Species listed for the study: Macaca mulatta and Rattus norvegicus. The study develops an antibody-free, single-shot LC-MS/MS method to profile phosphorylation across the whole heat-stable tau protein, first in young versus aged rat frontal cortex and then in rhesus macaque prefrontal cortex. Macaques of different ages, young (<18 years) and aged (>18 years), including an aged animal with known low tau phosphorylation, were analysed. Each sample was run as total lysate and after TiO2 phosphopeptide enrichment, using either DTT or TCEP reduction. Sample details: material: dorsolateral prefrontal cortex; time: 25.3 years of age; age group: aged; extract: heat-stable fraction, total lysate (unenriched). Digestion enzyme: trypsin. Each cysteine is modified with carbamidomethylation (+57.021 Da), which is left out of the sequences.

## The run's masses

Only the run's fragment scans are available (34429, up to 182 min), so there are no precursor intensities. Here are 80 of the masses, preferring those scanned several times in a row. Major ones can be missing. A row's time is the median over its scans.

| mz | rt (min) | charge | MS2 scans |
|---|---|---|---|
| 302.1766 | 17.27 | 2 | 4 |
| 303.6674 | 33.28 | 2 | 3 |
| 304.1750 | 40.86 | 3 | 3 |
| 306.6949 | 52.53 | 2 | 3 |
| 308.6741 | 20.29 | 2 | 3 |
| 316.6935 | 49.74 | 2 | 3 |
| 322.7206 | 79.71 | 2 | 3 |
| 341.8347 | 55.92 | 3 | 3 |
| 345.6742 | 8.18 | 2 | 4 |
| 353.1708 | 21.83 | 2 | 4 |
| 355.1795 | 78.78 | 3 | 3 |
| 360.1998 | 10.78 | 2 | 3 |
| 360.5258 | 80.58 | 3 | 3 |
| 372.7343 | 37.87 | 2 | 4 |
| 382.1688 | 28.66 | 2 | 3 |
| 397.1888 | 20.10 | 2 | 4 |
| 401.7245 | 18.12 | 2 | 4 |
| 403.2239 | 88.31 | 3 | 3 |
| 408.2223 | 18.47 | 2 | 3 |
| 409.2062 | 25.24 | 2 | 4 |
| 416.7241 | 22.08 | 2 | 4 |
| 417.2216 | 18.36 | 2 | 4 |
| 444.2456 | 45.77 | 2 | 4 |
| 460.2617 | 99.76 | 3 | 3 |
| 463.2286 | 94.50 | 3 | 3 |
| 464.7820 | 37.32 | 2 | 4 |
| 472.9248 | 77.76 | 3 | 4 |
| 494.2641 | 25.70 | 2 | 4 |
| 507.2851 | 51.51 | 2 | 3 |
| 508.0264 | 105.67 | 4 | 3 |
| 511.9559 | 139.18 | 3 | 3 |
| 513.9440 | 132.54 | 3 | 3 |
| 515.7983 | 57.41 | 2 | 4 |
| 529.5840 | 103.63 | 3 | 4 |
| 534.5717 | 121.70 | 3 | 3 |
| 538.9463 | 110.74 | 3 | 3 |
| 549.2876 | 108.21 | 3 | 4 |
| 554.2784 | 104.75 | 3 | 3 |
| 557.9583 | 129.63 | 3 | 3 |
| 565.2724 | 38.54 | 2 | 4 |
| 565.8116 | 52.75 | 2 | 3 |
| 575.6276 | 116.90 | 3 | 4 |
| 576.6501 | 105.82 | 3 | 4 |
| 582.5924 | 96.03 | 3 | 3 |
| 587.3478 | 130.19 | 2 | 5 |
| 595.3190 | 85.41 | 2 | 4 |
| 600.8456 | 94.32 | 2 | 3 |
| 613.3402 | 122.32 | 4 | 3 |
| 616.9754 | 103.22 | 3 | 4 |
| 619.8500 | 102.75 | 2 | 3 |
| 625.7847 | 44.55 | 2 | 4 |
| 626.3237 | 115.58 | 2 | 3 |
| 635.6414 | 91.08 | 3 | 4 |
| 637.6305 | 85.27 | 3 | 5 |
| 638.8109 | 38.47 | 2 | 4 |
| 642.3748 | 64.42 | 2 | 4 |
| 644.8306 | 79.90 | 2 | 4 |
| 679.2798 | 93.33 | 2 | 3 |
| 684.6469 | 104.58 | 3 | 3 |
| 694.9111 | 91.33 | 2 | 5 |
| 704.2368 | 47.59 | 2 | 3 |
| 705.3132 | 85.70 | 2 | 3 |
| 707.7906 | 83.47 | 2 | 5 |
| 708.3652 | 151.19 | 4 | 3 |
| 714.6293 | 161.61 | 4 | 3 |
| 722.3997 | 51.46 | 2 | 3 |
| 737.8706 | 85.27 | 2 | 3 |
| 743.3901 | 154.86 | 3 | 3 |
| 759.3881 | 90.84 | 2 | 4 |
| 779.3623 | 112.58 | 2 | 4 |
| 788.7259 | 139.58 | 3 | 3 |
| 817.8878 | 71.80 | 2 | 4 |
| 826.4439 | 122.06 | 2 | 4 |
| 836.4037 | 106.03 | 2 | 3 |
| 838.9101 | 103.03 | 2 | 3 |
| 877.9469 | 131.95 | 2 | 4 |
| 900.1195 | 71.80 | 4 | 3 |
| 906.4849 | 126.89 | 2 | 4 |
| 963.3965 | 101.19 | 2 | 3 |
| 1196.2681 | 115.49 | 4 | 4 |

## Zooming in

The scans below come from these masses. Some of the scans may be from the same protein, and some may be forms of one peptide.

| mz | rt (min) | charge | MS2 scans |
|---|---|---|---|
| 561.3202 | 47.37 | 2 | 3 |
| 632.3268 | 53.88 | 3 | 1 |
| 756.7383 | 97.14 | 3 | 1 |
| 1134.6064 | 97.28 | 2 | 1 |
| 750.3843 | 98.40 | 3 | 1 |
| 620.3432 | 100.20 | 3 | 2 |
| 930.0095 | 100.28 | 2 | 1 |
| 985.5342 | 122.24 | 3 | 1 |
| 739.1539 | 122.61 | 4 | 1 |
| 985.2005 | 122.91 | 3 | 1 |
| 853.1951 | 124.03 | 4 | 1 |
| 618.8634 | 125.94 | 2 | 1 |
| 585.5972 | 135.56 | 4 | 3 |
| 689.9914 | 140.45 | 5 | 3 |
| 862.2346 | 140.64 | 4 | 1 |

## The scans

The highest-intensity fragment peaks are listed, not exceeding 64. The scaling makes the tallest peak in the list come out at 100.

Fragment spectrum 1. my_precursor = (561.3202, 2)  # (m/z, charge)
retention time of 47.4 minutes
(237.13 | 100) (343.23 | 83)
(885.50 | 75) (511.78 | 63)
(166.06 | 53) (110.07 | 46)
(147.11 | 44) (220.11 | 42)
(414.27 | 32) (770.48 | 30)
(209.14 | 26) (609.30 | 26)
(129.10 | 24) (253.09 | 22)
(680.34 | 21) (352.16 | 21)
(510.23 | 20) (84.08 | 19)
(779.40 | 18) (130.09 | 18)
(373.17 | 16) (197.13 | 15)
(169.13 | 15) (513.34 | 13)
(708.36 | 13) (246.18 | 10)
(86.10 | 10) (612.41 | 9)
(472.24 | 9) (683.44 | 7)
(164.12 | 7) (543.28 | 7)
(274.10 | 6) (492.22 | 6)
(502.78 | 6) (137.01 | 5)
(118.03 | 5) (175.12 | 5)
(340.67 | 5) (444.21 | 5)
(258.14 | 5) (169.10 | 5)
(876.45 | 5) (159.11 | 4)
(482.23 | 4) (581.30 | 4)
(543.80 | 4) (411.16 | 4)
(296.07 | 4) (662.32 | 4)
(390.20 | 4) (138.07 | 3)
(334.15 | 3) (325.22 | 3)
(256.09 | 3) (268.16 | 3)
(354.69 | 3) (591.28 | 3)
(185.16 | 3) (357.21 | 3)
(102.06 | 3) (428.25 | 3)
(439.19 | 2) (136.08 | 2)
Plausible peptides:
- VHDSAVVAPVK | 99%
Fragment annotation:
(237.13 | 100)[b2] (343.23 | 83)[y3]
(885.50 | 75)[y9] (511.78 | 63)[y10^2]
(166.06 | 53)[none] (110.07 | 46)[imm. H]
(147.11 | 44)[y1] (220.11 | 42)[none]
(414.27 | 32)[y4] (770.48 | 30)[y8]
(209.14 | 26)[a2] (609.30 | 26)[b6]
(129.10 | 24)[y1-H2O] (253.09 | 22)[HD internal]
(680.34 | 21)[none] (352.16 | 21)[b3]
(510.23 | 20)[b5] (84.08 | 19)[imm. K-NH3]
(779.40 | 18)[b8] (130.09 | 18)[y1-NH3]
(373.17 | 16)[DSAV internal] (197.13 | 15)[PV internal]
(169.13 | 15)[PV-CO internal] (513.34 | 13)[y5]
(708.36 | 13)[b7] (246.18 | 10)[y2]
(86.10 | 10)[none] (612.41 | 9)[y6]
(472.24 | 9)[none] (683.44 | 7)[y7]
(164.12 | 7)[none] (543.28 | 7)[none]
(274.10 | 6)[DSA internal] (492.22 | 6)[b5-H2O]
(502.78 | 6)[y10-H2O^2] (137.01 | 5)[none]
(118.03 | 5)[none] (175.12 | 5)[none]
(340.67 | 5)[none] (444.21 | 5)[none]
(258.14 | 5)[SAV internal] (169.10 | 5)[AP internal]
(876.45 | 5)[b9] (159.11 | 4)[none]
(482.23 | 4)[a5] (581.30 | 4)[none]
(543.80 | 4)[none] (411.16 | 4)[HDSA internal]
(296.07 | 4)[none] (662.32 | 4)[none]
(390.20 | 4)[b8^2] (138.07 | 3)[none]
(334.15 | 3)[b3-H2O] (325.22 | 3)[y3-H2O]
(256.09 | 3)[DSA-H2O internal] (268.16 | 3)[VAP internal]
(354.69 | 3)[b7^2] (591.28 | 3)[b6-H2O]
(185.16 | 3)[none] (357.21 | 3)[SAVV internal]
(102.06 | 3)[none] (428.25 | 3)[none]
(439.19 | 2)[b4] (136.08 | 2)[none]

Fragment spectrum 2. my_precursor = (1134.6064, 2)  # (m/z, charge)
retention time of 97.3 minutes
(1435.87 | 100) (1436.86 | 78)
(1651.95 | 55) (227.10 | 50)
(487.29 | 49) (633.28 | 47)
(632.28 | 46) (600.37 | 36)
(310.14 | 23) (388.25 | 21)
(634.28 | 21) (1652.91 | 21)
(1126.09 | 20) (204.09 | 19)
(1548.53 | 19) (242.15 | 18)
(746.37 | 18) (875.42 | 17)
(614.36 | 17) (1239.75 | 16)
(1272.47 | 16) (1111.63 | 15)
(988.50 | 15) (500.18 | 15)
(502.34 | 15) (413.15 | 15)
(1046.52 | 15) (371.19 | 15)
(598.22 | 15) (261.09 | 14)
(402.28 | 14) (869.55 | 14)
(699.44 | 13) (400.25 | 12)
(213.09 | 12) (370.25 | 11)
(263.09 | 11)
Plausible peptides:
- NQGSMVSEPVKNQGLVISGPVK | 90%
Fragment annotation:
(1435.87 | 100)[y14] (1436.86 | 78)[none]
(1651.95 | 55)[y16] (227.10 | 50)[none]
(487.29 | 49)[y5] (633.28 | 47)[none]
(632.28 | 46)[none] (600.37 | 36)[y6]
(310.14 | 23)[none] (388.25 | 21)[none]
(634.28 | 21)[none] (1652.91 | 21)[none]
(1126.09 | 20)[prec-NH3^2] (204.09 | 19)[none]
(1548.53 | 19)[none] (242.15 | 18)[none]
(746.37 | 18)[none] (875.42 | 17)[none]
(614.36 | 17)[none] (1239.75 | 16)[y12]
(1272.47 | 16)[none] (1111.63 | 15)[y11]
(988.50 | 15)[none] (500.18 | 15)[b5-H2O]
(502.34 | 15)[none] (413.15 | 15)[none]
(1046.52 | 15)[none] (371.19 | 15)[none]
(598.22 | 15)[none] (261.09 | 14)[none]
(402.28 | 14)[none] (869.55 | 14)[y9]
(699.44 | 13)[y7] (400.25 | 12)[y4]
(213.09 | 12)[none] (370.25 | 11)[none]
(263.09 | 11)[none]

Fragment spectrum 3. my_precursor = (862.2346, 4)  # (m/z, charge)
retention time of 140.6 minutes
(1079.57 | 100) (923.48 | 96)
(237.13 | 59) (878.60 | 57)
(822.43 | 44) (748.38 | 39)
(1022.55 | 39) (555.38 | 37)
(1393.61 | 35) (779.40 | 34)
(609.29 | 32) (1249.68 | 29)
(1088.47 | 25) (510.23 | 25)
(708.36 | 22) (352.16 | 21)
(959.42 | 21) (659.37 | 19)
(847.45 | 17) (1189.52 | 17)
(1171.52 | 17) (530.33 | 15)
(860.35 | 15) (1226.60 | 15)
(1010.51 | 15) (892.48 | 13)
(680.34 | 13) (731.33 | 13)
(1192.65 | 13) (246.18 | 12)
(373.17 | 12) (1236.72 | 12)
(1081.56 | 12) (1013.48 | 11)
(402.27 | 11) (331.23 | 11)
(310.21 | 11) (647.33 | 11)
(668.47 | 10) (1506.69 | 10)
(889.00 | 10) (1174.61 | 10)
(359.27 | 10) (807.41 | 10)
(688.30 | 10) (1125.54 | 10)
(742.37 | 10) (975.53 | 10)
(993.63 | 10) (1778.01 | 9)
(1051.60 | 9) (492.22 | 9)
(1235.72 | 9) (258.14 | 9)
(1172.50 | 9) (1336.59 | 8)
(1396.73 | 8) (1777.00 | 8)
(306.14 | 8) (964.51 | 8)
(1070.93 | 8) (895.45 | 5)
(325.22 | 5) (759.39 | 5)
Relative to scan 1, the neutral mass is about 2324.28 Da heavier. Shared peaks include scan 1's b2, b3, b5, b6, b7, b8 and y2.
Plausible peptides:
- VHDSAVVAPVKNQGPVAPESVKN[+0.9840]QDPILPVLVK | 55%
- VHDSAVVAPVKNQGPVAPESVKNQ[+0.9840]DPILPVLVK | 25%
- other | 20%
The site of the modification is ambiguous.
Fragment annotation (first sequence):
(1079.57 | 100)[none] (923.48 | 96)[none]
(237.13 | 59)[b2] (878.60 | 57)[y8]
(822.43 | 44)[none] (748.38 | 39)[none]
(1022.55 | 39)[none] (555.38 | 37)[y5]
(1393.61 | 35)[none] (779.40 | 34)[b8]
(609.29 | 32)[b6] (1249.68 | 29)[none]
(1088.47 | 25)[none] (510.23 | 25)[b5]
(708.36 | 22)[b7] (352.16 | 21)[b3]
(959.42 | 21)[none] (659.37 | 19)[none]
(847.45 | 17)[none] (1189.52 | 17)[none]
(1171.52 | 17)[none] (530.33 | 15)[none]
(860.35 | 15)[none] (1226.60 | 15)[none]
(1010.51 | 15)[none] (892.48 | 13)[none]
(680.34 | 13)[none] (731.33 | 13)[none]
(1192.65 | 13)[none] (246.18 | 12)[y2]
(373.17 | 12)[DSAV internal] (1236.72 | 12)[y11]
(1081.56 | 12)[none] (1013.48 | 11)[none]
(402.27 | 11)[none] (331.23 | 11)[none]
(310.21 | 11)[LPV internal] (647.33 | 11)[none]
(668.47 | 10)[y6] (1506.69 | 10)[none]
(889.00 | 10)[y16^2] (1174.61 | 10)[none]
(359.27 | 10)[y3] (807.41 | 10)[none]
(688.30 | 10)[none] (1125.54 | 10)[none]
(742.37 | 10)[none] (975.53 | 10)[b10]
(993.63 | 10)[y9] (1778.01 | 9)[y16+i]
(1051.60 | 9)[none] (492.22 | 9)[b5-H2O]
(1235.72 | 9)[none] (258.14 | 9)[SAV internal]
(1172.50 | 9)[none] (1336.59 | 8)[none]
(1396.73 | 8)[none] (1777.00 | 8)[y16]
(306.14 | 8)[none] (964.51 | 8)[b28^3]
(1070.93 | 8)[none] (895.45 | 5)[none]
(325.22 | 5)[PVK internal] (759.39 | 5)[none]

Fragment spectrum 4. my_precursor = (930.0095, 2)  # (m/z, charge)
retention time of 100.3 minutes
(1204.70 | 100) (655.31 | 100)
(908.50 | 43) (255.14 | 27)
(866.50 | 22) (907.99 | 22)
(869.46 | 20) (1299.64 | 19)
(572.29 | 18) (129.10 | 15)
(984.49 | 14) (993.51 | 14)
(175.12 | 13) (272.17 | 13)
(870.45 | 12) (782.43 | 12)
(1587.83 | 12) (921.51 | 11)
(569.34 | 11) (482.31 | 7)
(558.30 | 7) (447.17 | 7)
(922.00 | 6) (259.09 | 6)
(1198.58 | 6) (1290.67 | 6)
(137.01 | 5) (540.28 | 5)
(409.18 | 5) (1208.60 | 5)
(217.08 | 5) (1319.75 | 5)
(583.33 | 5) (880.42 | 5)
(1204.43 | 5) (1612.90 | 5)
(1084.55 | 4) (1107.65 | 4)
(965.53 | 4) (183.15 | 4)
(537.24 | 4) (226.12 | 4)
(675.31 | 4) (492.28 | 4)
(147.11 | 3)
Plausible peptides:
- TQGPRDPQLPTVSPLPR | 99%
Fragment annotation:
(1204.70 | 100)[y11] (655.31 | 100)[b6]
(908.50 | 43)[none] (255.14 | 27)[y2-NH3]
(866.50 | 22)[y8] (907.99 | 22)[none]
(869.46 | 20)[none] (1299.64 | 19)[none]
(572.29 | 18)[none] (129.10 | 15)[none]
(984.49 | 14)[none] (993.51 | 14)[b9]
(175.12 | 13)[y1] (272.17 | 13)[y2]
(870.45 | 12)[none] (782.43 | 12)[none]
(1587.83 | 12)[b15] (921.51 | 11)[prec-NH3^2]
(569.34 | 11)[y5] (482.31 | 7)[y4]
(558.30 | 7)[none] (447.17 | 7)[none]
(922.00 | 6)[none] (259.09 | 6)[none]
(1198.58 | 6)[none] (1290.67 | 6)[b12]
(137.01 | 5)[none] (540.28 | 5)[b5]
(409.18 | 5)[none] (1208.60 | 5)[none]
(217.08 | 5)[none] (1319.75 | 5)[y12]
(583.33 | 5)[none] (880.42 | 5)[b8]
(1204.43 | 5)[none] (1612.90 | 5)[y15-NH3]
(1084.55 | 4)[none] (1107.65 | 4)[y10]
(965.53 | 4)[none] (183.15 | 4)[none]
(537.24 | 4)[none] (226.12 | 4)[PQ internal]
(675.31 | 4)[none] (492.28 | 4)[none]
(147.11 | 3)[none]

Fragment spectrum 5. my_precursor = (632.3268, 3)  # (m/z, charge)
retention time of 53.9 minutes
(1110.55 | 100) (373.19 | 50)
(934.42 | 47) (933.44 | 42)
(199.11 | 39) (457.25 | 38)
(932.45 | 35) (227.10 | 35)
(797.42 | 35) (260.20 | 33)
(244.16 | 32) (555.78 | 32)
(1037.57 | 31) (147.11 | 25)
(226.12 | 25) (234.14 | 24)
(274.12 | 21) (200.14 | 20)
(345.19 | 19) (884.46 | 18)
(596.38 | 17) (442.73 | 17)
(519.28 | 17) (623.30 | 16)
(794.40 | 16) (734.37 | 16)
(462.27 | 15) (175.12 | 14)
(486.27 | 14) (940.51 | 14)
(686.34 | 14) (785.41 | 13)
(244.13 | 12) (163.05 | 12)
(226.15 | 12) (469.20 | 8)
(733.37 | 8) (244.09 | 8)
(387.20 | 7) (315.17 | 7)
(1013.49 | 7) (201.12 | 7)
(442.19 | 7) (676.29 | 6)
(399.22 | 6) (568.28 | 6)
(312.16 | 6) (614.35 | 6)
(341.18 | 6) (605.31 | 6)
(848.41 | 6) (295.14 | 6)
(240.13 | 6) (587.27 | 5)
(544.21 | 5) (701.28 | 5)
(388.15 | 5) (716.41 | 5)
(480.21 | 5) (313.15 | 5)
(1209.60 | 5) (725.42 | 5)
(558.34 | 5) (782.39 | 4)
Plausible peptides:
- AKDQGSVVPESPKDQGPR | 99%
Fragment annotation:
(1110.55 | 100)[y10] (373.19 | 50)[none]
(934.42 | 47)[none] (933.44 | 42)[none]
(199.11 | 39)[none] (457.25 | 38)[y4]
(932.45 | 35)[none] (227.10 | 35)[none]
(797.42 | 35)[y7] (260.20 | 33)[none]
(244.16 | 32)[none] (555.78 | 32)[y10^2]
(1037.57 | 31)[none] (147.11 | 25)[none]
(226.12 | 25)[GSV-H2O internal] (234.14 | 24)[none]
(274.12 | 21)[none] (200.14 | 20)[b2]
(345.19 | 19)[none] (884.46 | 18)[y8]
(596.38 | 17)[none] (442.73 | 17)[y8^2]
(519.28 | 17)[none] (623.30 | 16)[none]
(794.40 | 16)[none] (734.37 | 16)[none]
(462.27 | 15)[none] (175.12 | 14)[y1]
(486.27 | 14)[none] (940.51 | 14)[none]
(686.34 | 14)[b7] (785.41 | 13)[b8]
(244.13 | 12)[GSV internal] (163.05 | 12)[none]
(226.15 | 12)[none] (469.20 | 8)[none]
(733.37 | 8)[none] (244.09 | 8)[none]
(387.20 | 7)[none] (315.17 | 7)[b3]
(1013.49 | 7)[y9] (201.12 | 7)[none]
(442.19 | 7)[none] (676.29 | 6)[none]
(399.22 | 6)[y7^2] (568.28 | 6)[none]
(312.16 | 6)[none] (614.35 | 6)[none]
(341.18 | 6)[PKD internal] (605.31 | 6)[y11^2]
(848.41 | 6)[y16^2] (295.14 | 6)[none]
(240.13 | 6)[none] (587.27 | 5)[none]
(544.21 | 5)[none] (701.28 | 5)[none]
(388.15 | 5)[DQGS internal] (716.41 | 5)[none]
(480.21 | 5)[none] (313.15 | 5)[none]
(1209.60 | 5)[y11] (725.42 | 5)[none]
(558.34 | 5)[none] (782.39 | 4)[y15-NH3^2]

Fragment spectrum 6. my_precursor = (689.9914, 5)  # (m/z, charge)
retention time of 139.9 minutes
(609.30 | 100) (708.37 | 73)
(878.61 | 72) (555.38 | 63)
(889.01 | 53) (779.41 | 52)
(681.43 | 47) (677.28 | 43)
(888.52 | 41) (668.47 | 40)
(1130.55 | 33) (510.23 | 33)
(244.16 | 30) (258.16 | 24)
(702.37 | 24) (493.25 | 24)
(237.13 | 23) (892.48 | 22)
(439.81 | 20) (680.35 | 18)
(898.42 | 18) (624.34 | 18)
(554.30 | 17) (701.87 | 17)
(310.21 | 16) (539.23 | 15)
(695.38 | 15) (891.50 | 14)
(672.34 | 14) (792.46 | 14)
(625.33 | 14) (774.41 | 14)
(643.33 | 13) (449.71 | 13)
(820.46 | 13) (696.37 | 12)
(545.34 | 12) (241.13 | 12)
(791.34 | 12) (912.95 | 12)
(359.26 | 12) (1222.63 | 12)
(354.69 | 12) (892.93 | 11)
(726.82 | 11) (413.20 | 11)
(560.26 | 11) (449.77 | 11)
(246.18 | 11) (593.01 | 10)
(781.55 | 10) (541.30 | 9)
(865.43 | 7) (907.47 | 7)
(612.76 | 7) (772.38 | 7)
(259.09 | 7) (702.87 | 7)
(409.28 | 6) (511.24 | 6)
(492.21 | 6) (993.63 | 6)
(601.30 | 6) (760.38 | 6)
Plausible peptides:
- VHDSAVVAPVKNQGPVAPESVKNQDPILPVLVK as its M+1 isotope | 85%
- other | 15%
Fragment annotation:
(609.30 | 100)[b6] (708.37 | 73)[b7]
(878.61 | 72)[y8] (555.38 | 63)[y5]
(889.01 | 53)[none] (779.41 | 52)[b8]
(681.43 | 47)[none] (677.28 | 43)[none]
(888.52 | 41)[y16^2] (668.47 | 40)[y6]
(1130.55 | 33)[none] (510.23 | 33)[b5]
(244.16 | 30)[none] (258.16 | 24)[none]
(702.37 | 24)[b14^2+i] (493.25 | 24)[none]
(237.13 | 23)[b2] (892.48 | 22)[none]
(439.81 | 20)[y8^2] (680.35 | 18)[none]
(898.42 | 18)[none] (624.34 | 18)[PVKNQG internal]
(554.30 | 17)[none] (701.87 | 17)[b14^2]
(310.21 | 16)[LPV internal] (539.23 | 15)[none]
(695.38 | 15)[none] (891.50 | 14)[none]
(672.34 | 14)[none] (792.46 | 14)[none]
(625.33 | 14)[none] (774.41 | 14)[none]
(643.33 | 13)[none] (449.71 | 13)[none]
(820.46 | 13)[none] (696.37 | 12)[none]
(545.34 | 12)[none] (241.13 | 12)[none]
(791.34 | 12)[none] (912.95 | 12)[none]
(359.26 | 12)[y3] (1222.63 | 12)[none]
(354.69 | 12)[b7^2] (892.93 | 11)[none]
(726.82 | 11)[none] (413.20 | 11)[PESV internal]
(560.26 | 11)[none] (449.77 | 11)[none]
(246.18 | 11)[y2] (593.01 | 10)[none]
(781.55 | 10)[y7] (541.30 | 9)[PESVK internal]
(865.43 | 7)[none] (907.47 | 7)[none]
(612.76 | 7)[none] (772.38 | 7)[none]
(259.09 | 7)[none] (702.87 | 7)[none]
(409.28 | 6)[PVLV internal] (511.24 | 6)[none]
(492.21 | 6)[b5-H2O] (993.63 | 6)[y9]
(601.30 | 6)[none] (760.38 | 6)[none]

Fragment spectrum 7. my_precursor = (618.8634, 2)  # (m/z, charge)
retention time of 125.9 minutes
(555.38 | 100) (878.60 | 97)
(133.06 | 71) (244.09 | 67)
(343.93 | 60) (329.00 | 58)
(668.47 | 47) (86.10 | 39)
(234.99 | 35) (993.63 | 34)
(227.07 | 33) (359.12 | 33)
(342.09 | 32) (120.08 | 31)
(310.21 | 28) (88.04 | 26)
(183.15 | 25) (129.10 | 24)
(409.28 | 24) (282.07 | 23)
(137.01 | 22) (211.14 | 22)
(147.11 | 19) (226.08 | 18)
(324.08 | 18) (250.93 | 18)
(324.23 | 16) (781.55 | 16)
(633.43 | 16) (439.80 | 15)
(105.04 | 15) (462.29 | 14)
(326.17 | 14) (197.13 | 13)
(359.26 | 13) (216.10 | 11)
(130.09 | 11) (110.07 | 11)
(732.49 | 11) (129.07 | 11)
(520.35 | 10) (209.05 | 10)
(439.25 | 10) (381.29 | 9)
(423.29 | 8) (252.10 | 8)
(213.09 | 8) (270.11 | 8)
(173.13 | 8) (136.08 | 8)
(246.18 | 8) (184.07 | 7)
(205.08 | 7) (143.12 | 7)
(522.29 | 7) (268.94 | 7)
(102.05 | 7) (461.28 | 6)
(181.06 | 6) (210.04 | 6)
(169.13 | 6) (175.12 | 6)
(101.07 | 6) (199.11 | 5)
Plausible peptides:
- N[+0.9840]QDPILPVLVK | 65%
- NQ[+0.9840]DPILPVLVK | 30%
The site of the modification is ambiguous.
Fragment annotation (first sequence):
(555.38 | 100)[y5] (878.60 | 97)[y8]
(133.06 | 71)[none] (244.09 | 67)[b2]
(343.93 | 60)[none] (329.00 | 58)[none]
(668.47 | 47)[y6] (86.10 | 39)[imm. L/I]
(234.99 | 35)[none] (993.63 | 34)[y9]
(227.07 | 33)[b2-NH3] (359.12 | 33)[b3]
(342.09 | 32)[b3-NH3] (120.08 | 31)[none]
(310.21 | 28)[LPV internal] (88.04 | 26)[a1]
(183.15 | 25)[PI-CO internal] (129.10 | 24)[y1-H2O]
(409.28 | 24)[PVLV internal] (282.07 | 23)[none]
(137.01 | 22)[none] (211.14 | 22)[PI internal]
(147.11 | 19)[y1] (226.08 | 18)[b2-H2O]
(324.08 | 18)[none] (250.93 | 18)[none]
(324.23 | 16)[PIL internal] (781.55 | 16)[y7]
(633.43 | 16)[PILPVL internal] (439.80 | 15)[y8^2]
(105.04 | 15)[none] (462.29 | 14)[none]
(326.17 | 14)[DPI internal] (197.13 | 13)[PV internal]
(359.26 | 13)[y3] (216.10 | 11)[a2]
(130.09 | 11)[y1-NH3] (110.07 | 11)[none]
(732.49 | 11)[none] (129.07 | 11)[none]
(520.35 | 10)[PILPV internal] (209.05 | 10)[none]
(439.25 | 10)[DPIL internal] (381.29 | 9)[none]
(423.29 | 8)[ILPV internal] (252.10 | 8)[none]
(213.09 | 8)[DP internal] (270.11 | 8)[none]
(173.13 | 8)[none] (136.08 | 8)[none]
(246.18 | 8)[y2] (184.07 | 7)[none]
(205.08 | 7)[none] (143.12 | 7)[none]
(522.29 | 7)[none] (268.94 | 7)[none]
(102.05 | 7)[none] (461.28 | 6)[none]
(181.06 | 6)[none] (210.04 | 6)[none]
(169.13 | 6)[PV-CO internal] (175.12 | 6)[none]
(101.07 | 6)[imm. Q] (199.11 | 5)[none]

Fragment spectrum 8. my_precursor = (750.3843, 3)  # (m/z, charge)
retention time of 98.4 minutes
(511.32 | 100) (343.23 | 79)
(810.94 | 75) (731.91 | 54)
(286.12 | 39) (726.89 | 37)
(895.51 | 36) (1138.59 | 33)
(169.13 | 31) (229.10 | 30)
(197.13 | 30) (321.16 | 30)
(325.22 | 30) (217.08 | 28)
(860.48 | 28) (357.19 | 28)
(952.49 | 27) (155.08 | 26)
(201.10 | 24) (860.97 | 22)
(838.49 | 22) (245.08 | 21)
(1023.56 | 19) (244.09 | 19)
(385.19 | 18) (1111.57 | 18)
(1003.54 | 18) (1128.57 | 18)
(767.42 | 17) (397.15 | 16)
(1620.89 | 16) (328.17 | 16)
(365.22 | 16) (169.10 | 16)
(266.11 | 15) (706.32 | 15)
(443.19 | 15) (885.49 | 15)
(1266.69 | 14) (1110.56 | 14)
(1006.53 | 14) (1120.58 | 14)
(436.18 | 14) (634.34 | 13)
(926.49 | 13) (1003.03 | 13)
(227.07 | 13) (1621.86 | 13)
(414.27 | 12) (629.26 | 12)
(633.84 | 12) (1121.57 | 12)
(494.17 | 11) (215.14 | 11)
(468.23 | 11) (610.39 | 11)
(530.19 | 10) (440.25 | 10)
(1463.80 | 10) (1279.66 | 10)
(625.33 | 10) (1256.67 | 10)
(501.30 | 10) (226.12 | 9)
Plausible peptides:
- DEGPMVSAPVKDQGPMVPAPVK | 99%
Fragment annotation:
(511.32 | 100)[y5] (343.23 | 79)[y3]
(810.94 | 75)[y16^2] (731.91 | 54)[y14^2]
(286.12 | 39)[GPM internal] (726.89 | 37)[none]
(895.51 | 36)[y9] (1138.59 | 33)[y11]
(169.13 | 31)[PV-CO internal] (229.10 | 30)[PM internal]
(197.13 | 30)[PV internal] (321.16 | 30)[none]
(325.22 | 30)[y3-H2O] (217.08 | 28)[a2]
(860.48 | 28)[y17^2] (357.19 | 28)[none]
(952.49 | 27)[none] (155.08 | 26)[GP internal]
(201.10 | 24)[PM-CO internal] (860.97 | 22)[none]
(838.49 | 22)[y8] (245.08 | 21)[b2]
(1023.56 | 19)[y10] (244.09 | 19)[DQ internal]
(385.19 | 18)[none] (1111.57 | 18)[none]
(1003.54 | 18)[none] (1128.57 | 18)[none]
(767.42 | 17)[y15^2] (397.15 | 16)[none]
(1620.89 | 16)[y16] (328.17 | 16)[PMV internal]
(365.22 | 16)[VPAP internal] (169.10 | 16)[AP internal]
(266.11 | 15)[none] (706.32 | 15)[b14^2]
(443.19 | 15)[none] (885.49 | 15)[none]
(1266.69 | 14)[y12] (1110.56 | 14)[none]
(1006.53 | 14)[y10-NH3] (1120.58 | 14)[y11-H2O]
(436.18 | 14)[none] (634.34 | 13)[y12^2+i]
(926.49 | 13)[none] (1003.03 | 13)[y20^2]
(227.07 | 13)[b2-H2O] (1621.86 | 13)[none]
(414.27 | 12)[y4] (629.26 | 12)[b6]
(633.84 | 12)[y12^2] (1121.57 | 12)[y11-NH3]
(494.17 | 11)[none] (215.14 | 11)[none]
(468.23 | 11)[none] (610.39 | 11)[y6]
(530.19 | 10)[b5] (440.25 | 10)[PVKD internal]
(1463.80 | 10)[none] (1279.66 | 10)[none]
(625.33 | 10)[y12-NH3^2] (1256.67 | 10)[none]
(501.30 | 10)[none] (226.12 | 9)[none]

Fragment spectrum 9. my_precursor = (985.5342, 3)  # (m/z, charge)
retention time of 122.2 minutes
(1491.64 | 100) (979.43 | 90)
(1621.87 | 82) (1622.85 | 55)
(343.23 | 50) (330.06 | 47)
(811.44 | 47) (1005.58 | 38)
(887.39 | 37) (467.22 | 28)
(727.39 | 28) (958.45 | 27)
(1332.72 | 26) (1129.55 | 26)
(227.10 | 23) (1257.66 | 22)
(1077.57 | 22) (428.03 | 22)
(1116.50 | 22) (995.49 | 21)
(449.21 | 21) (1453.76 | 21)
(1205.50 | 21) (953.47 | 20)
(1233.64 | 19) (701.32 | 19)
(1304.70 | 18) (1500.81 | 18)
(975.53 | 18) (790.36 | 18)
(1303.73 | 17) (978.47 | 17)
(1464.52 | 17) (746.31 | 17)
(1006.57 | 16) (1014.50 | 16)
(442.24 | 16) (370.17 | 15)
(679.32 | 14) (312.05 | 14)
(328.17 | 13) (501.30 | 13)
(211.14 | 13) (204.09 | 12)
Plausible peptides:
- IPEPVKNQVPMVPAPVKDEGPMVSAPVK as its M+1 isotope | 90%
Fragment annotation:
(1491.64 | 100)[none] (979.43 | 90)[none]
(1621.87 | 82)[y16] (1622.85 | 55)[none]
(343.23 | 50)[y3] (330.06 | 47)[none]
(811.44 | 47)[y16^2] (1005.58 | 38)[b9]
(887.39 | 37)[none] (467.22 | 28)[none]
(727.39 | 28)[y14^2] (958.45 | 27)[none]
(1332.72 | 26)[b12] (1129.55 | 26)[y11]
(227.10 | 23)[none] (1257.66 | 22)[y12]
(1077.57 | 22)[none] (428.03 | 22)[none]
(1116.50 | 22)[none] (995.49 | 21)[none]
(449.21 | 21)[none] (1453.76 | 21)[y14]
(1205.50 | 21)[none] (953.47 | 20)[none]
(1233.64 | 19)[b11] (701.32 | 19)[none]
(1304.70 | 18)[none] (1500.81 | 18)[b14]
(975.53 | 18)[none] (790.36 | 18)[none]
(1303.73 | 17)[none] (978.47 | 17)[none]
(1464.52 | 17)[none] (746.31 | 17)[none]
(1006.57 | 16)[none] (1014.50 | 16)[none]
(442.24 | 16)[none] (370.17 | 15)[none]
(679.32 | 14)[none] (312.05 | 14)[none]
(328.17 | 13)[VPM internal] (501.30 | 13)[y5]
(211.14 | 13)[b2] (204.09 | 12)[none]

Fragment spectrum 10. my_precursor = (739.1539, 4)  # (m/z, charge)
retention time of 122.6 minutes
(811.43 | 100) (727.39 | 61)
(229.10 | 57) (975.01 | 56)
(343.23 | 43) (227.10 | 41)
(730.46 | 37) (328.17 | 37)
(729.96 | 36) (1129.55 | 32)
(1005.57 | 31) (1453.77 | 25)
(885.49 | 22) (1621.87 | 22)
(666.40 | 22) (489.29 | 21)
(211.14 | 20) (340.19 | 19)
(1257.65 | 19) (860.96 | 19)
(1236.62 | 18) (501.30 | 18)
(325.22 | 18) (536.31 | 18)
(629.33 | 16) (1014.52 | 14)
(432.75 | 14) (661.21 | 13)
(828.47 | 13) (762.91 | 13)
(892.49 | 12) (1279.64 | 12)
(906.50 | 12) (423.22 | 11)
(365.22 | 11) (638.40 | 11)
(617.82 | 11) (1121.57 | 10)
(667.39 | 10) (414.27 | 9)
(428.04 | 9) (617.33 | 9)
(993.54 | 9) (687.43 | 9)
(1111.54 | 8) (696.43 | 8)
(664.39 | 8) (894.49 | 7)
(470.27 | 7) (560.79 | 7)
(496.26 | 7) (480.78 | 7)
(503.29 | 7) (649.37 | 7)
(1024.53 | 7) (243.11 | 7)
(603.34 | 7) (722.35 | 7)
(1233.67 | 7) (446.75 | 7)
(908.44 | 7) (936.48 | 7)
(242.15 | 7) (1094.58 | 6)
Plausible peptides:
- IPEPVKNQVPMVPAPVKDEGPMVSAPVK | 99%
Fragment annotation:
(811.43 | 100)[y16^2] (727.39 | 61)[y14^2]
(229.10 | 57)[PM internal] (975.01 | 56)[y19^2]
(343.23 | 43)[y3] (227.10 | 41)[PE internal]
(730.46 | 37)[none] (328.17 | 37)[VPM internal]
(729.96 | 36)[none] (1129.55 | 32)[y11]
(1005.57 | 31)[b9] (1453.77 | 25)[y14]
(885.49 | 22)[y9] (1621.87 | 22)[y16]
(666.40 | 22)[none] (489.29 | 21)[none]
(211.14 | 20)[b2] (340.19 | 19)[b3]
(1257.65 | 19)[y12] (860.96 | 19)[y17^2]
(1236.62 | 18)[none] (501.30 | 18)[y5]
(325.22 | 18)[y3-H2O] (536.31 | 18)[b5]
(629.33 | 16)[y12^2] (1014.52 | 14)[y10]
(432.75 | 14)[none] (661.21 | 13)[none]
(828.47 | 13)[y8] (762.91 | 13)[y15^2]
(892.49 | 12)[none] (1279.64 | 12)[none]
(906.50 | 12)[b8] (423.22 | 11)[PEPV internal]
(365.22 | 11)[VPAP internal] (638.40 | 11)[none]
(617.82 | 11)[none] (1121.57 | 10)[none]
(667.39 | 10)[none] (414.27 | 9)[y4]
(428.04 | 9)[none] (617.33 | 9)[b11^2]
(993.54 | 9)[none] (687.43 | 9)[none]
(1111.54 | 8)[y11-H2O] (696.43 | 8)[none]
(664.39 | 8)[b6] (894.49 | 7)[none]
(470.27 | 7)[VKNQ internal] (560.79 | 7)[none]
(496.26 | 7)[PMVPA internal] (480.78 | 7)[none]
(503.29 | 7)[b9^2] (649.37 | 7)[none]
(1024.53 | 7)[none] (243.11 | 7)[NQ internal]
(603.34 | 7)[none] (722.35 | 7)[none]
(1233.67 | 7)[b11] (446.75 | 7)[none]
(908.44 | 7)[none] (936.48 | 7)[none]
(242.15 | 7)[y5-H2O^2] (1094.58 | 6)[none]

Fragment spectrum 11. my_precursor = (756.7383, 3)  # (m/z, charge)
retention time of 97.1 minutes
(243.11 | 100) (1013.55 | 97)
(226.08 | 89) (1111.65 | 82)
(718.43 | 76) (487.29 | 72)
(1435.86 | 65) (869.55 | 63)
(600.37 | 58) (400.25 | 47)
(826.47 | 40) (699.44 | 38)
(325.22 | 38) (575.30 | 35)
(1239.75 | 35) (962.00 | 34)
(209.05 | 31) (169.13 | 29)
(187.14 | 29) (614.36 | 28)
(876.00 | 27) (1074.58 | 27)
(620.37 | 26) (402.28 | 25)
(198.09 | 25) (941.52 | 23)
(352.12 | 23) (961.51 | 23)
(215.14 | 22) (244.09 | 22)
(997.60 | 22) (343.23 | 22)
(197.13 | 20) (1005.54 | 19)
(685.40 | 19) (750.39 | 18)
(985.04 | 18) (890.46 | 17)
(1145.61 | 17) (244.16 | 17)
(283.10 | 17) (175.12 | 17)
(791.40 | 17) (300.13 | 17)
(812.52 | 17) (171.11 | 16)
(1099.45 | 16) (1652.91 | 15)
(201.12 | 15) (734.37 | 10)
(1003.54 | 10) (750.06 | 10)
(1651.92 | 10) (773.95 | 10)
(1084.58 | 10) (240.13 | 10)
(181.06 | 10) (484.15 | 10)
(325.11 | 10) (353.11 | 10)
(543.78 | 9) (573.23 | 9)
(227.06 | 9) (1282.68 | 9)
The same neutral mass as scan 2, in a different charge state and at about the same time. The peaks in common include scan 2's y5, y6, y7, y9, y11, y12, y14 and y16.
Plausible peptides:
- NQGSMVSEPVKNQGLVISGPVK | 99%
Fragment annotation:
(243.11 | 100)[b2] (1013.55 | 97)[y20^2]
(226.08 | 89)[b2-NH3] (1111.65 | 82)[y11]
(718.43 | 76)[y14^2] (487.29 | 72)[y5]
(1435.86 | 65)[y14] (869.55 | 63)[y9]
(600.37 | 58)[y6] (400.25 | 47)[y4]
(826.47 | 40)[y16^2] (699.44 | 38)[y7]
(325.22 | 38)[y3-H2O] (575.30 | 35)[none]
(1239.75 | 35)[y12] (962.00 | 34)[none]
(209.05 | 31)[none] (169.13 | 29)[PV-CO internal]
(187.14 | 29)[none] (614.36 | 28)[none]
(876.00 | 27)[y17^2] (1074.58 | 27)[none]
(620.37 | 26)[y12^2] (402.28 | 25)[none]
(198.09 | 25)[none] (941.52 | 23)[y18^2]
(352.12 | 23)[none] (961.51 | 23)[none]
(215.14 | 22)[none] (244.09 | 22)[none]
(997.60 | 22)[y10] (343.23 | 22)[y3]
(197.13 | 20)[PV internal] (1005.54 | 19)[none]
(685.40 | 19)[none] (750.39 | 18)[none]
(985.04 | 18)[y19^2] (890.46 | 17)[none]
(1145.61 | 17)[none] (244.16 | 17)[none]
(283.10 | 17)[b3-NH3] (175.12 | 17)[none]
(791.40 | 17)[none] (300.13 | 17)[b3]
(812.52 | 17)[y8] (171.11 | 16)[GL internal]
(1099.45 | 16)[none] (1652.91 | 15)[y16+i]
(201.12 | 15)[IS internal] (734.37 | 10)[none]
(1003.54 | 10)[none] (750.06 | 10)[none]
(1651.92 | 10)[y16] (773.95 | 10)[y15-H2O^2]
(1084.58 | 10)[none] (240.13 | 10)[none]
(181.06 | 10)[none] (484.15 | 10)[none]
(325.11 | 10)[none] (353.11 | 10)[none]
(543.78 | 9)[none] (573.23 | 9)[none]
(227.06 | 9)[none] (1282.68 | 9)[none]

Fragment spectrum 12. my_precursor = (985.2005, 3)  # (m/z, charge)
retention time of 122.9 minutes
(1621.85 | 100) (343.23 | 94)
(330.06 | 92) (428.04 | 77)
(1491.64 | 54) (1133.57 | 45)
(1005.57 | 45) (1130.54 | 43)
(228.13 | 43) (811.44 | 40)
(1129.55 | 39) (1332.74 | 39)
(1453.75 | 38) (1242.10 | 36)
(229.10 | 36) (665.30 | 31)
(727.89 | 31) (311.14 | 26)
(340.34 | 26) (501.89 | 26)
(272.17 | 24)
The same neutral mass as scan 10, in a different charge state and at about the same time. The peaks in common include scan 10's b9, y3, y11, y14, y16 and y16^2.
Plausible peptides:
- IPEPVKNQVPMVPAPVKDEGPMVSAPVK | 60%
- other | 40%
Fragment annotation:
(1621.85 | 100)[y16] (343.23 | 94)[y3]
(330.06 | 92)[none] (428.04 | 77)[none]
(1491.64 | 54)[none] (1133.57 | 45)[none]
(1005.57 | 45)[b9] (1130.54 | 43)[none]
(228.13 | 43)[QV internal] (811.44 | 40)[y16^2]
(1129.55 | 39)[y11] (1332.74 | 39)[b12]
(1453.75 | 38)[y14] (1242.10 | 36)[none]
(229.10 | 36)[PM internal] (665.30 | 31)[none]
(727.89 | 31)[none] (311.14 | 26)[none]
(340.34 | 26)[none] (501.89 | 26)[none]
(272.17 | 24)[none]

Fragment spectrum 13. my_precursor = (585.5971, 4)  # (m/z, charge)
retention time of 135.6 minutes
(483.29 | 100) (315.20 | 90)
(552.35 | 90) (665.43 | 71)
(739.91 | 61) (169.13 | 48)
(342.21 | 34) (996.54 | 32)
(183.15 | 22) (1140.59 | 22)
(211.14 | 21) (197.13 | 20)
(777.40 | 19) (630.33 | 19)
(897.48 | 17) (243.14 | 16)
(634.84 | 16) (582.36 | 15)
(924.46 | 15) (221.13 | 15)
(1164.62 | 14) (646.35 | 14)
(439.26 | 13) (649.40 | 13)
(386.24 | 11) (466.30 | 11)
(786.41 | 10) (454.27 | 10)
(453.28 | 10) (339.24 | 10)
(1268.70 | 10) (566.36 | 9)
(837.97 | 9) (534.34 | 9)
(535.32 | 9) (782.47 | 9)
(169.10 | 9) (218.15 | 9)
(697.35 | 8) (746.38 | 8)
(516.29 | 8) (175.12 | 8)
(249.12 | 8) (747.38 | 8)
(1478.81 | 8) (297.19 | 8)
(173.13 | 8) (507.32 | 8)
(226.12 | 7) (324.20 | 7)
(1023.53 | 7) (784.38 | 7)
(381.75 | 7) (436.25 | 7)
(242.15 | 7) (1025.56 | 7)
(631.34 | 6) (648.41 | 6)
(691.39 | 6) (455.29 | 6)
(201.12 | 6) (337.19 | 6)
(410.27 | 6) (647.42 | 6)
Plausible peptides:
- NKVPIIPVPLKDQDSLVPAPAK | 99%
Fragment annotation:
(483.29 | 100)[y5] (315.20 | 90)[y3]
(552.35 | 90)[b5] (665.43 | 71)[b6]
(739.91 | 61)[y14^2] (169.13 | 48)[VP-CO internal]
(342.21 | 34)[b3] (996.54 | 32)[none]
(183.15 | 22)[PI-CO internal] (1140.59 | 22)[y11]
(211.14 | 21)[PI internal] (197.13 | 20)[VP internal]
(777.40 | 19)[none] (630.33 | 19)[none]
(897.48 | 17)[none] (243.14 | 16)[b2]
(634.84 | 16)[y12^2] (582.36 | 15)[y6]
(924.46 | 15)[none] (221.13 | 15)[none]
(1164.62 | 14)[none] (646.35 | 14)[none]
(439.26 | 13)[b4] (649.40 | 13)[b12-NH3^2]
(386.24 | 11)[y4] (466.30 | 11)[none]
(786.41 | 10)[none] (454.27 | 10)[PLKD internal]
(453.28 | 10)[none] (339.24 | 10)[PLK internal]
(1268.70 | 10)[none] (566.36 | 9)[none]
(837.97 | 9)[y16^2] (534.34 | 9)[b5-H2O]
(535.32 | 9)[b5-NH3] (782.47 | 9)[y8]
(169.10 | 9)[PA internal] (218.15 | 9)[y2]
(697.35 | 8)[PLKDQD internal] (746.38 | 8)[none]
(516.29 | 8)[none] (175.12 | 8)[none]
(249.12 | 8)[none] (747.38 | 8)[none]
(1478.81 | 8)[y14] (297.19 | 8)[y3-H2O]
(173.13 | 8)[none] (507.32 | 8)[none]
(226.12 | 7)[b2-NH3] (324.20 | 7)[b3-H2O]
(1023.53 | 7)[none] (784.38 | 7)[none]
(381.75 | 7)[b7^2] (436.25 | 7)[none]
(242.15 | 7)[y5^2] (1025.56 | 7)[y10]
(631.34 | 6)[none] (648.41 | 6)[b6-NH3]
(691.39 | 6)[y13^2] (455.29 | 6)[none]
(201.12 | 6)[y2-NH3] (337.19 | 6)[PAPA internal]
(410.27 | 6)[none] (647.42 | 6)[b6-H2O]

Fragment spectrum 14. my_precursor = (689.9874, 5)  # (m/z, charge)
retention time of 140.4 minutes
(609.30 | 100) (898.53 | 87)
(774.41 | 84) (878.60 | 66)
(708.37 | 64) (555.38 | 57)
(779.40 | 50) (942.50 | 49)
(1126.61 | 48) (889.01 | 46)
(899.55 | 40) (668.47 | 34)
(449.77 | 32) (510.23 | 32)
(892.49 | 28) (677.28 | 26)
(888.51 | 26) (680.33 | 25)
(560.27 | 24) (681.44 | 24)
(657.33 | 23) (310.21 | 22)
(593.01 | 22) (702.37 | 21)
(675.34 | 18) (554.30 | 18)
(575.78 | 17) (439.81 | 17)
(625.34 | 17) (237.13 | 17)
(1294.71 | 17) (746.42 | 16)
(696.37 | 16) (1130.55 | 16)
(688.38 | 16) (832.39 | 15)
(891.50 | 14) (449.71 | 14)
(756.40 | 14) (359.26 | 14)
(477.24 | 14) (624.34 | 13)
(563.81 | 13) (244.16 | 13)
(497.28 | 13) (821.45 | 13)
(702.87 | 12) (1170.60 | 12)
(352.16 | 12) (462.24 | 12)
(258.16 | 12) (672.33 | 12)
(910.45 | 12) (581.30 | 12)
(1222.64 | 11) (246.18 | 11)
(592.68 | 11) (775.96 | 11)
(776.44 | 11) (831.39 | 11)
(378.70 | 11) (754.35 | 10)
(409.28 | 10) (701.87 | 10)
Against scan 1, this peptide measures about 2324.27 Da heavier. Shared peaks include that scan's b2, b3, b5, b6, b7, b8 and y2.
Plausible peptides:
- VHDSAVVAPVKNQGPVAPESVKN[+0.9840]QDPILPVLVK | 55%
- VHDSAVVAPVKNQGPVAPESVKNQ[+0.9840]DPILPVLVK | 25%
- other | 20%
The site of the modification is ambiguous.
Fragment annotation (first sequence):
(609.30 | 100)[b6] (898.53 | 87)[none]
(774.41 | 84)[none] (878.60 | 66)[y8]
(708.37 | 64)[b7] (555.38 | 57)[y5]
(779.40 | 50)[b8] (942.50 | 49)[none]
(1126.61 | 48)[none] (889.01 | 46)[y16^2]
(899.55 | 40)[none] (668.47 | 34)[y6]
(449.77 | 32)[none] (510.23 | 32)[b5]
(892.49 | 28)[none] (677.28 | 26)[none]
(888.51 | 26)[none] (680.33 | 25)[none]
(560.27 | 24)[none] (681.44 | 24)[none]
(657.33 | 23)[none] (310.21 | 22)[LPV internal]
(593.01 | 22)[y16^3] (702.37 | 21)[none]
(675.34 | 18)[none] (554.30 | 18)[none]
(575.78 | 17)[none] (439.81 | 17)[y8^2]
(625.34 | 17)[none] (237.13 | 17)[b2]
(1294.71 | 17)[none] (746.42 | 16)[none]
(696.37 | 16)[none] (1130.55 | 16)[none]
(688.38 | 16)[none] (832.39 | 15)[none]
(891.50 | 14)[none] (449.71 | 14)[none]
(756.40 | 14)[none] (359.26 | 14)[y3]
(477.24 | 14)[none] (624.34 | 13)[PVKNQG internal]
(563.81 | 13)[none] (244.16 | 13)[none]
(497.28 | 13)[none] (821.45 | 13)[none]
(702.87 | 12)[none] (1170.60 | 12)[none]
(352.16 | 12)[b3] (462.24 | 12)[none]
(258.16 | 12)[none] (672.33 | 12)[none]
(910.45 | 12)[none] (581.30 | 12)[a6]
(1222.64 | 11)[none] (246.18 | 11)[y2]
(592.68 | 11)[none] (775.96 | 11)[y14^2]
(776.44 | 11)[none] (831.39 | 11)[none]
(378.70 | 11)[none] (754.35 | 10)[none]
(409.28 | 10)[PVLV internal] (701.87 | 10)[b14^2]

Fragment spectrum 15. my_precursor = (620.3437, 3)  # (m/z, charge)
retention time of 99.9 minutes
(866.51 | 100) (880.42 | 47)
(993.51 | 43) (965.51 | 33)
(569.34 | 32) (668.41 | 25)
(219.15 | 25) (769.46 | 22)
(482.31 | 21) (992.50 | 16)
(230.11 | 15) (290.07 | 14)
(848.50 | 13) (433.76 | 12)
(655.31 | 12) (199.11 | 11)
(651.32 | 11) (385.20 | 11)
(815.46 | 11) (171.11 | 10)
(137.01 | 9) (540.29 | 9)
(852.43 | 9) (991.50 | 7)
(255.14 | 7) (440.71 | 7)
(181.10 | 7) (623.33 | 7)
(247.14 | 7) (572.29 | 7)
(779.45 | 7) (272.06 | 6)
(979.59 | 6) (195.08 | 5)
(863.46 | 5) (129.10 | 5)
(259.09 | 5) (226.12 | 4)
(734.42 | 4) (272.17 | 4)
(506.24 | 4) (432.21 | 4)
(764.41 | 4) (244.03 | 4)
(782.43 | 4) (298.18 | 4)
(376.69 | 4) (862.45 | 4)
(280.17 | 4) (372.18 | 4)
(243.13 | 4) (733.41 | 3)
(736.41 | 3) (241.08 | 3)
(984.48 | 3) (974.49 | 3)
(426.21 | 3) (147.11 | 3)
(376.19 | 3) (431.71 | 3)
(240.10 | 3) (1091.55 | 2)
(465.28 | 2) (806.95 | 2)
The same neutral mass as scan 4, in a different charge state and at about the same time. Shared peaks include that scan's b5, b6, b8, b9, y2, y4, y5 and y8.
Plausible peptides:
- TQGPRDPQLPTVSPLPR | 99%
Fragment annotation:
(866.51 | 100)[y8] (880.42 | 47)[b8]
(993.51 | 43)[b9] (965.51 | 33)[a9]
(569.34 | 32)[y5] (668.41 | 25)[y6]
(219.15 | 25)[none] (769.46 | 22)[y7]
(482.31 | 21)[y4] (992.50 | 16)[none]
(230.11 | 15)[b2] (290.07 | 14)[none]
(848.50 | 13)[y8-H2O] (433.76 | 12)[y8^2]
(655.31 | 12)[b6] (199.11 | 11)[PT internal]
(651.32 | 11)[none] (385.20 | 11)[none]
(815.46 | 11)[y15^2] (171.11 | 10)[PT-CO internal]
(137.01 | 9)[none] (540.29 | 9)[b5]
(852.43 | 9)[a8] (991.50 | 7)[none]
(255.14 | 7)[y2-NH3] (440.71 | 7)[b8^2]
(181.10 | 7)[PT-H2O internal] (623.33 | 7)[none]
(247.14 | 7)[none] (572.29 | 7)[none]
(779.45 | 7)[none] (272.06 | 6)[none]
(979.59 | 6)[y9] (195.08 | 5)[none]
(863.46 | 5)[none] (129.10 | 5)[none]
(259.09 | 5)[none] (226.12 | 4)[PQ internal]
(734.42 | 4)[none] (272.17 | 4)[y2]
(506.24 | 4)[none] (432.21 | 4)[none]
(764.41 | 4)[none] (244.03 | 4)[none]
(782.43 | 4)[none] (298.18 | 4)[PTV internal]
(376.69 | 4)[b7^2] (862.45 | 4)[none]
(280.17 | 4)[PTV-H2O internal] (372.18 | 4)[none]
(243.13 | 4)[none] (733.41 | 3)[none]
(736.41 | 3)[none] (241.08 | 3)[none]
(984.48 | 3)[none] (974.49 | 3)[none]
(426.21 | 3)[GPRD internal] (147.11 | 3)[none]
(376.19 | 3)[none] (431.71 | 3)[b8-H2O^2]
(240.10 | 3)[none] (1091.55 | 2)[none]
(465.28 | 2)[y4-NH3] (806.95 | 2)[y15-NH3^2]

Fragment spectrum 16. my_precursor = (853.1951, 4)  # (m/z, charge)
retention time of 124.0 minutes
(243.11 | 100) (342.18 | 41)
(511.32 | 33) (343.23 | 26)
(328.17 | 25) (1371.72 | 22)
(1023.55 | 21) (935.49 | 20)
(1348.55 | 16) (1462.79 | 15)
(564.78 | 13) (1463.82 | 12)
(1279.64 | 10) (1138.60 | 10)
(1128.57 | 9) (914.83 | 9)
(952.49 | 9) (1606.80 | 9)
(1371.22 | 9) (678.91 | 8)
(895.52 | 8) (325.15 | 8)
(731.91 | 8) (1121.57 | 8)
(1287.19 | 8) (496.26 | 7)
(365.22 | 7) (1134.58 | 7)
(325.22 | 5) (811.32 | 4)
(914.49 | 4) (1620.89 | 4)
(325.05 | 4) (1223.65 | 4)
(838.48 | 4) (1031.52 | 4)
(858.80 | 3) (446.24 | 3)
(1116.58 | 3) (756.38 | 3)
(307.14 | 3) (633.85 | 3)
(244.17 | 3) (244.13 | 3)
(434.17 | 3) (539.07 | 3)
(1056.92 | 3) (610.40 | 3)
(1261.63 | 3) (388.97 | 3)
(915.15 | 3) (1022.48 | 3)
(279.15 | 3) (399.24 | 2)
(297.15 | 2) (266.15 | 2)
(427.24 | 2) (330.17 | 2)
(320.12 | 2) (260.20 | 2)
Against scan 8, this peptide measures about 1160.62 Da heavier. The peaks in common include that scan's y6, y8, y9, y10, y11, y12^2, y14^2 and y16.
Plausible peptides:
- NQVPMVPAPVKDEGPMVSAPVKDQGPMVPAPVK | 90%
Fragment annotation:
(243.11 | 100)[b2] (342.18 | 41)[b3]
(511.32 | 33)[y5] (343.23 | 26)[y3]
(328.17 | 25)[VPM internal] (1371.72 | 22)[y27^2+i]
(1023.55 | 21)[y10] (935.49 | 20)[none]
(1348.55 | 16)[none] (1462.79 | 15)[y14]
(564.78 | 13)[none] (1463.82 | 12)[none]
(1279.64 | 10)[none] (1138.60 | 10)[y11]
(1128.57 | 9)[none] (914.83 | 9)[y27^3+i]
(952.49 | 9)[none] (1606.80 | 9)[none]
(1371.22 | 9)[y27^2] (678.91 | 8)[none]
(895.52 | 8)[y9] (325.15 | 8)[b3-NH3]
(731.91 | 8)[y14^2] (1121.57 | 8)[y11-NH3]
(1287.19 | 8)[y25^2] (496.26 | 7)[PMVPA internal]
(365.22 | 7)[VPAP internal] (1134.58 | 7)[none]
(325.22 | 5)[y3-H2O] (811.32 | 4)[none]
(914.49 | 4)[y27^3] (1620.89 | 4)[y16]
(325.05 | 4)[none] (1223.65 | 4)[none]
(838.48 | 4)[y8] (1031.52 | 4)[none]
(858.80 | 3)[none] (446.24 | 3)[none]
(1116.58 | 3)[y22-NH3^2] (756.38 | 3)[none]
(307.14 | 3)[none] (633.85 | 3)[y12^2]
(244.17 | 3)[none] (244.13 | 3)[KD internal]
(434.17 | 3)[none] (539.07 | 3)[none]
(1056.92 | 3)[none] (610.40 | 3)[y6]
(1261.63 | 3)[none] (388.97 | 3)[none]
(915.15 | 3)[none] (1022.48 | 3)[none]
(279.15 | 3)[none] (399.24 | 2)[none]
(297.15 | 2)[none] (266.15 | 2)[PAP internal]
(427.24 | 2)[VPMV internal] (330.17 | 2)[none]
(320.12 | 2)[none] (260.20 | 2)[none]

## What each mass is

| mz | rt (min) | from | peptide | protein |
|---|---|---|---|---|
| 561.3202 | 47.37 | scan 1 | VHDSAVVAPVK | MAP6 |
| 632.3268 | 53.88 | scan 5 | AKDQGSVVPESPKDQGPR | MAP6 |
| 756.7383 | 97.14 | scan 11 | NQGSMVSEPVKNQGLVISGPVK | MAP6 |
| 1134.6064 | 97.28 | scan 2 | NQGSMVSEPVKNQGLVISGPVK | MAP6 |
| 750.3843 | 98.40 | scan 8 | DEGPMVSAPVKDQGPMVPAPVK | MAP6 |
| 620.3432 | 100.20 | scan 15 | TQGPRDPQLPTVSPLPR | MAP6 |
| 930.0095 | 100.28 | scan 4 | TQGPRDPQLPTVSPLPR | MAP6 |
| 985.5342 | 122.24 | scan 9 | IPEPVKNQVPMVPAPVKDEGPMVSAPVK as its M+1 isotope | MAP6 |
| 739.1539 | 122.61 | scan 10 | IPEPVKNQVPMVPAPVKDEGPMVSAPVK | MAP6 |
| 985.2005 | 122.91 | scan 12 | IPEPVKNQVPMVPAPVKDEGPMVSAPVK (uncertain) | MAP6, if the peptide is right |
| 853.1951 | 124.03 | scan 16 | NQVPMVPAPVKDEGPMVSAPVKDQGPMVPAPVK | MAP6 |
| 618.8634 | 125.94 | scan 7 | N[+0.9840]QDPILPVLVK (site uncertain) | MAP6 |
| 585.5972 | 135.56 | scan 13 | NKVPIIPVPLKDQDSLVPAPAK | MAP6 |
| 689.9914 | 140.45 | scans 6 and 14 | VHDSAVVAPVKNQGPVAPESVKNQDPILPVLVK as its M+1 isotope | MAP6 |
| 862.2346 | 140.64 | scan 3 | VHDSAVVAPVKNQGPVAPESVKN[+0.9840]QDPILPVLVK (uncertain) | MAP6, if the peptide is right |

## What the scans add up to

- Scans 1, 2, 4, 5, 6, 7, 8, 9, 10, 11, 13, 15 and 16: 10 peptides of Microtubule associated protein 6 (MAP6, A0A5F8AFI8). These scans cover residues 549-605, 639-660, 672-704, 727-748 and 760-776 of its 792 residues. Scans 3, 12 and 14 may belong here too.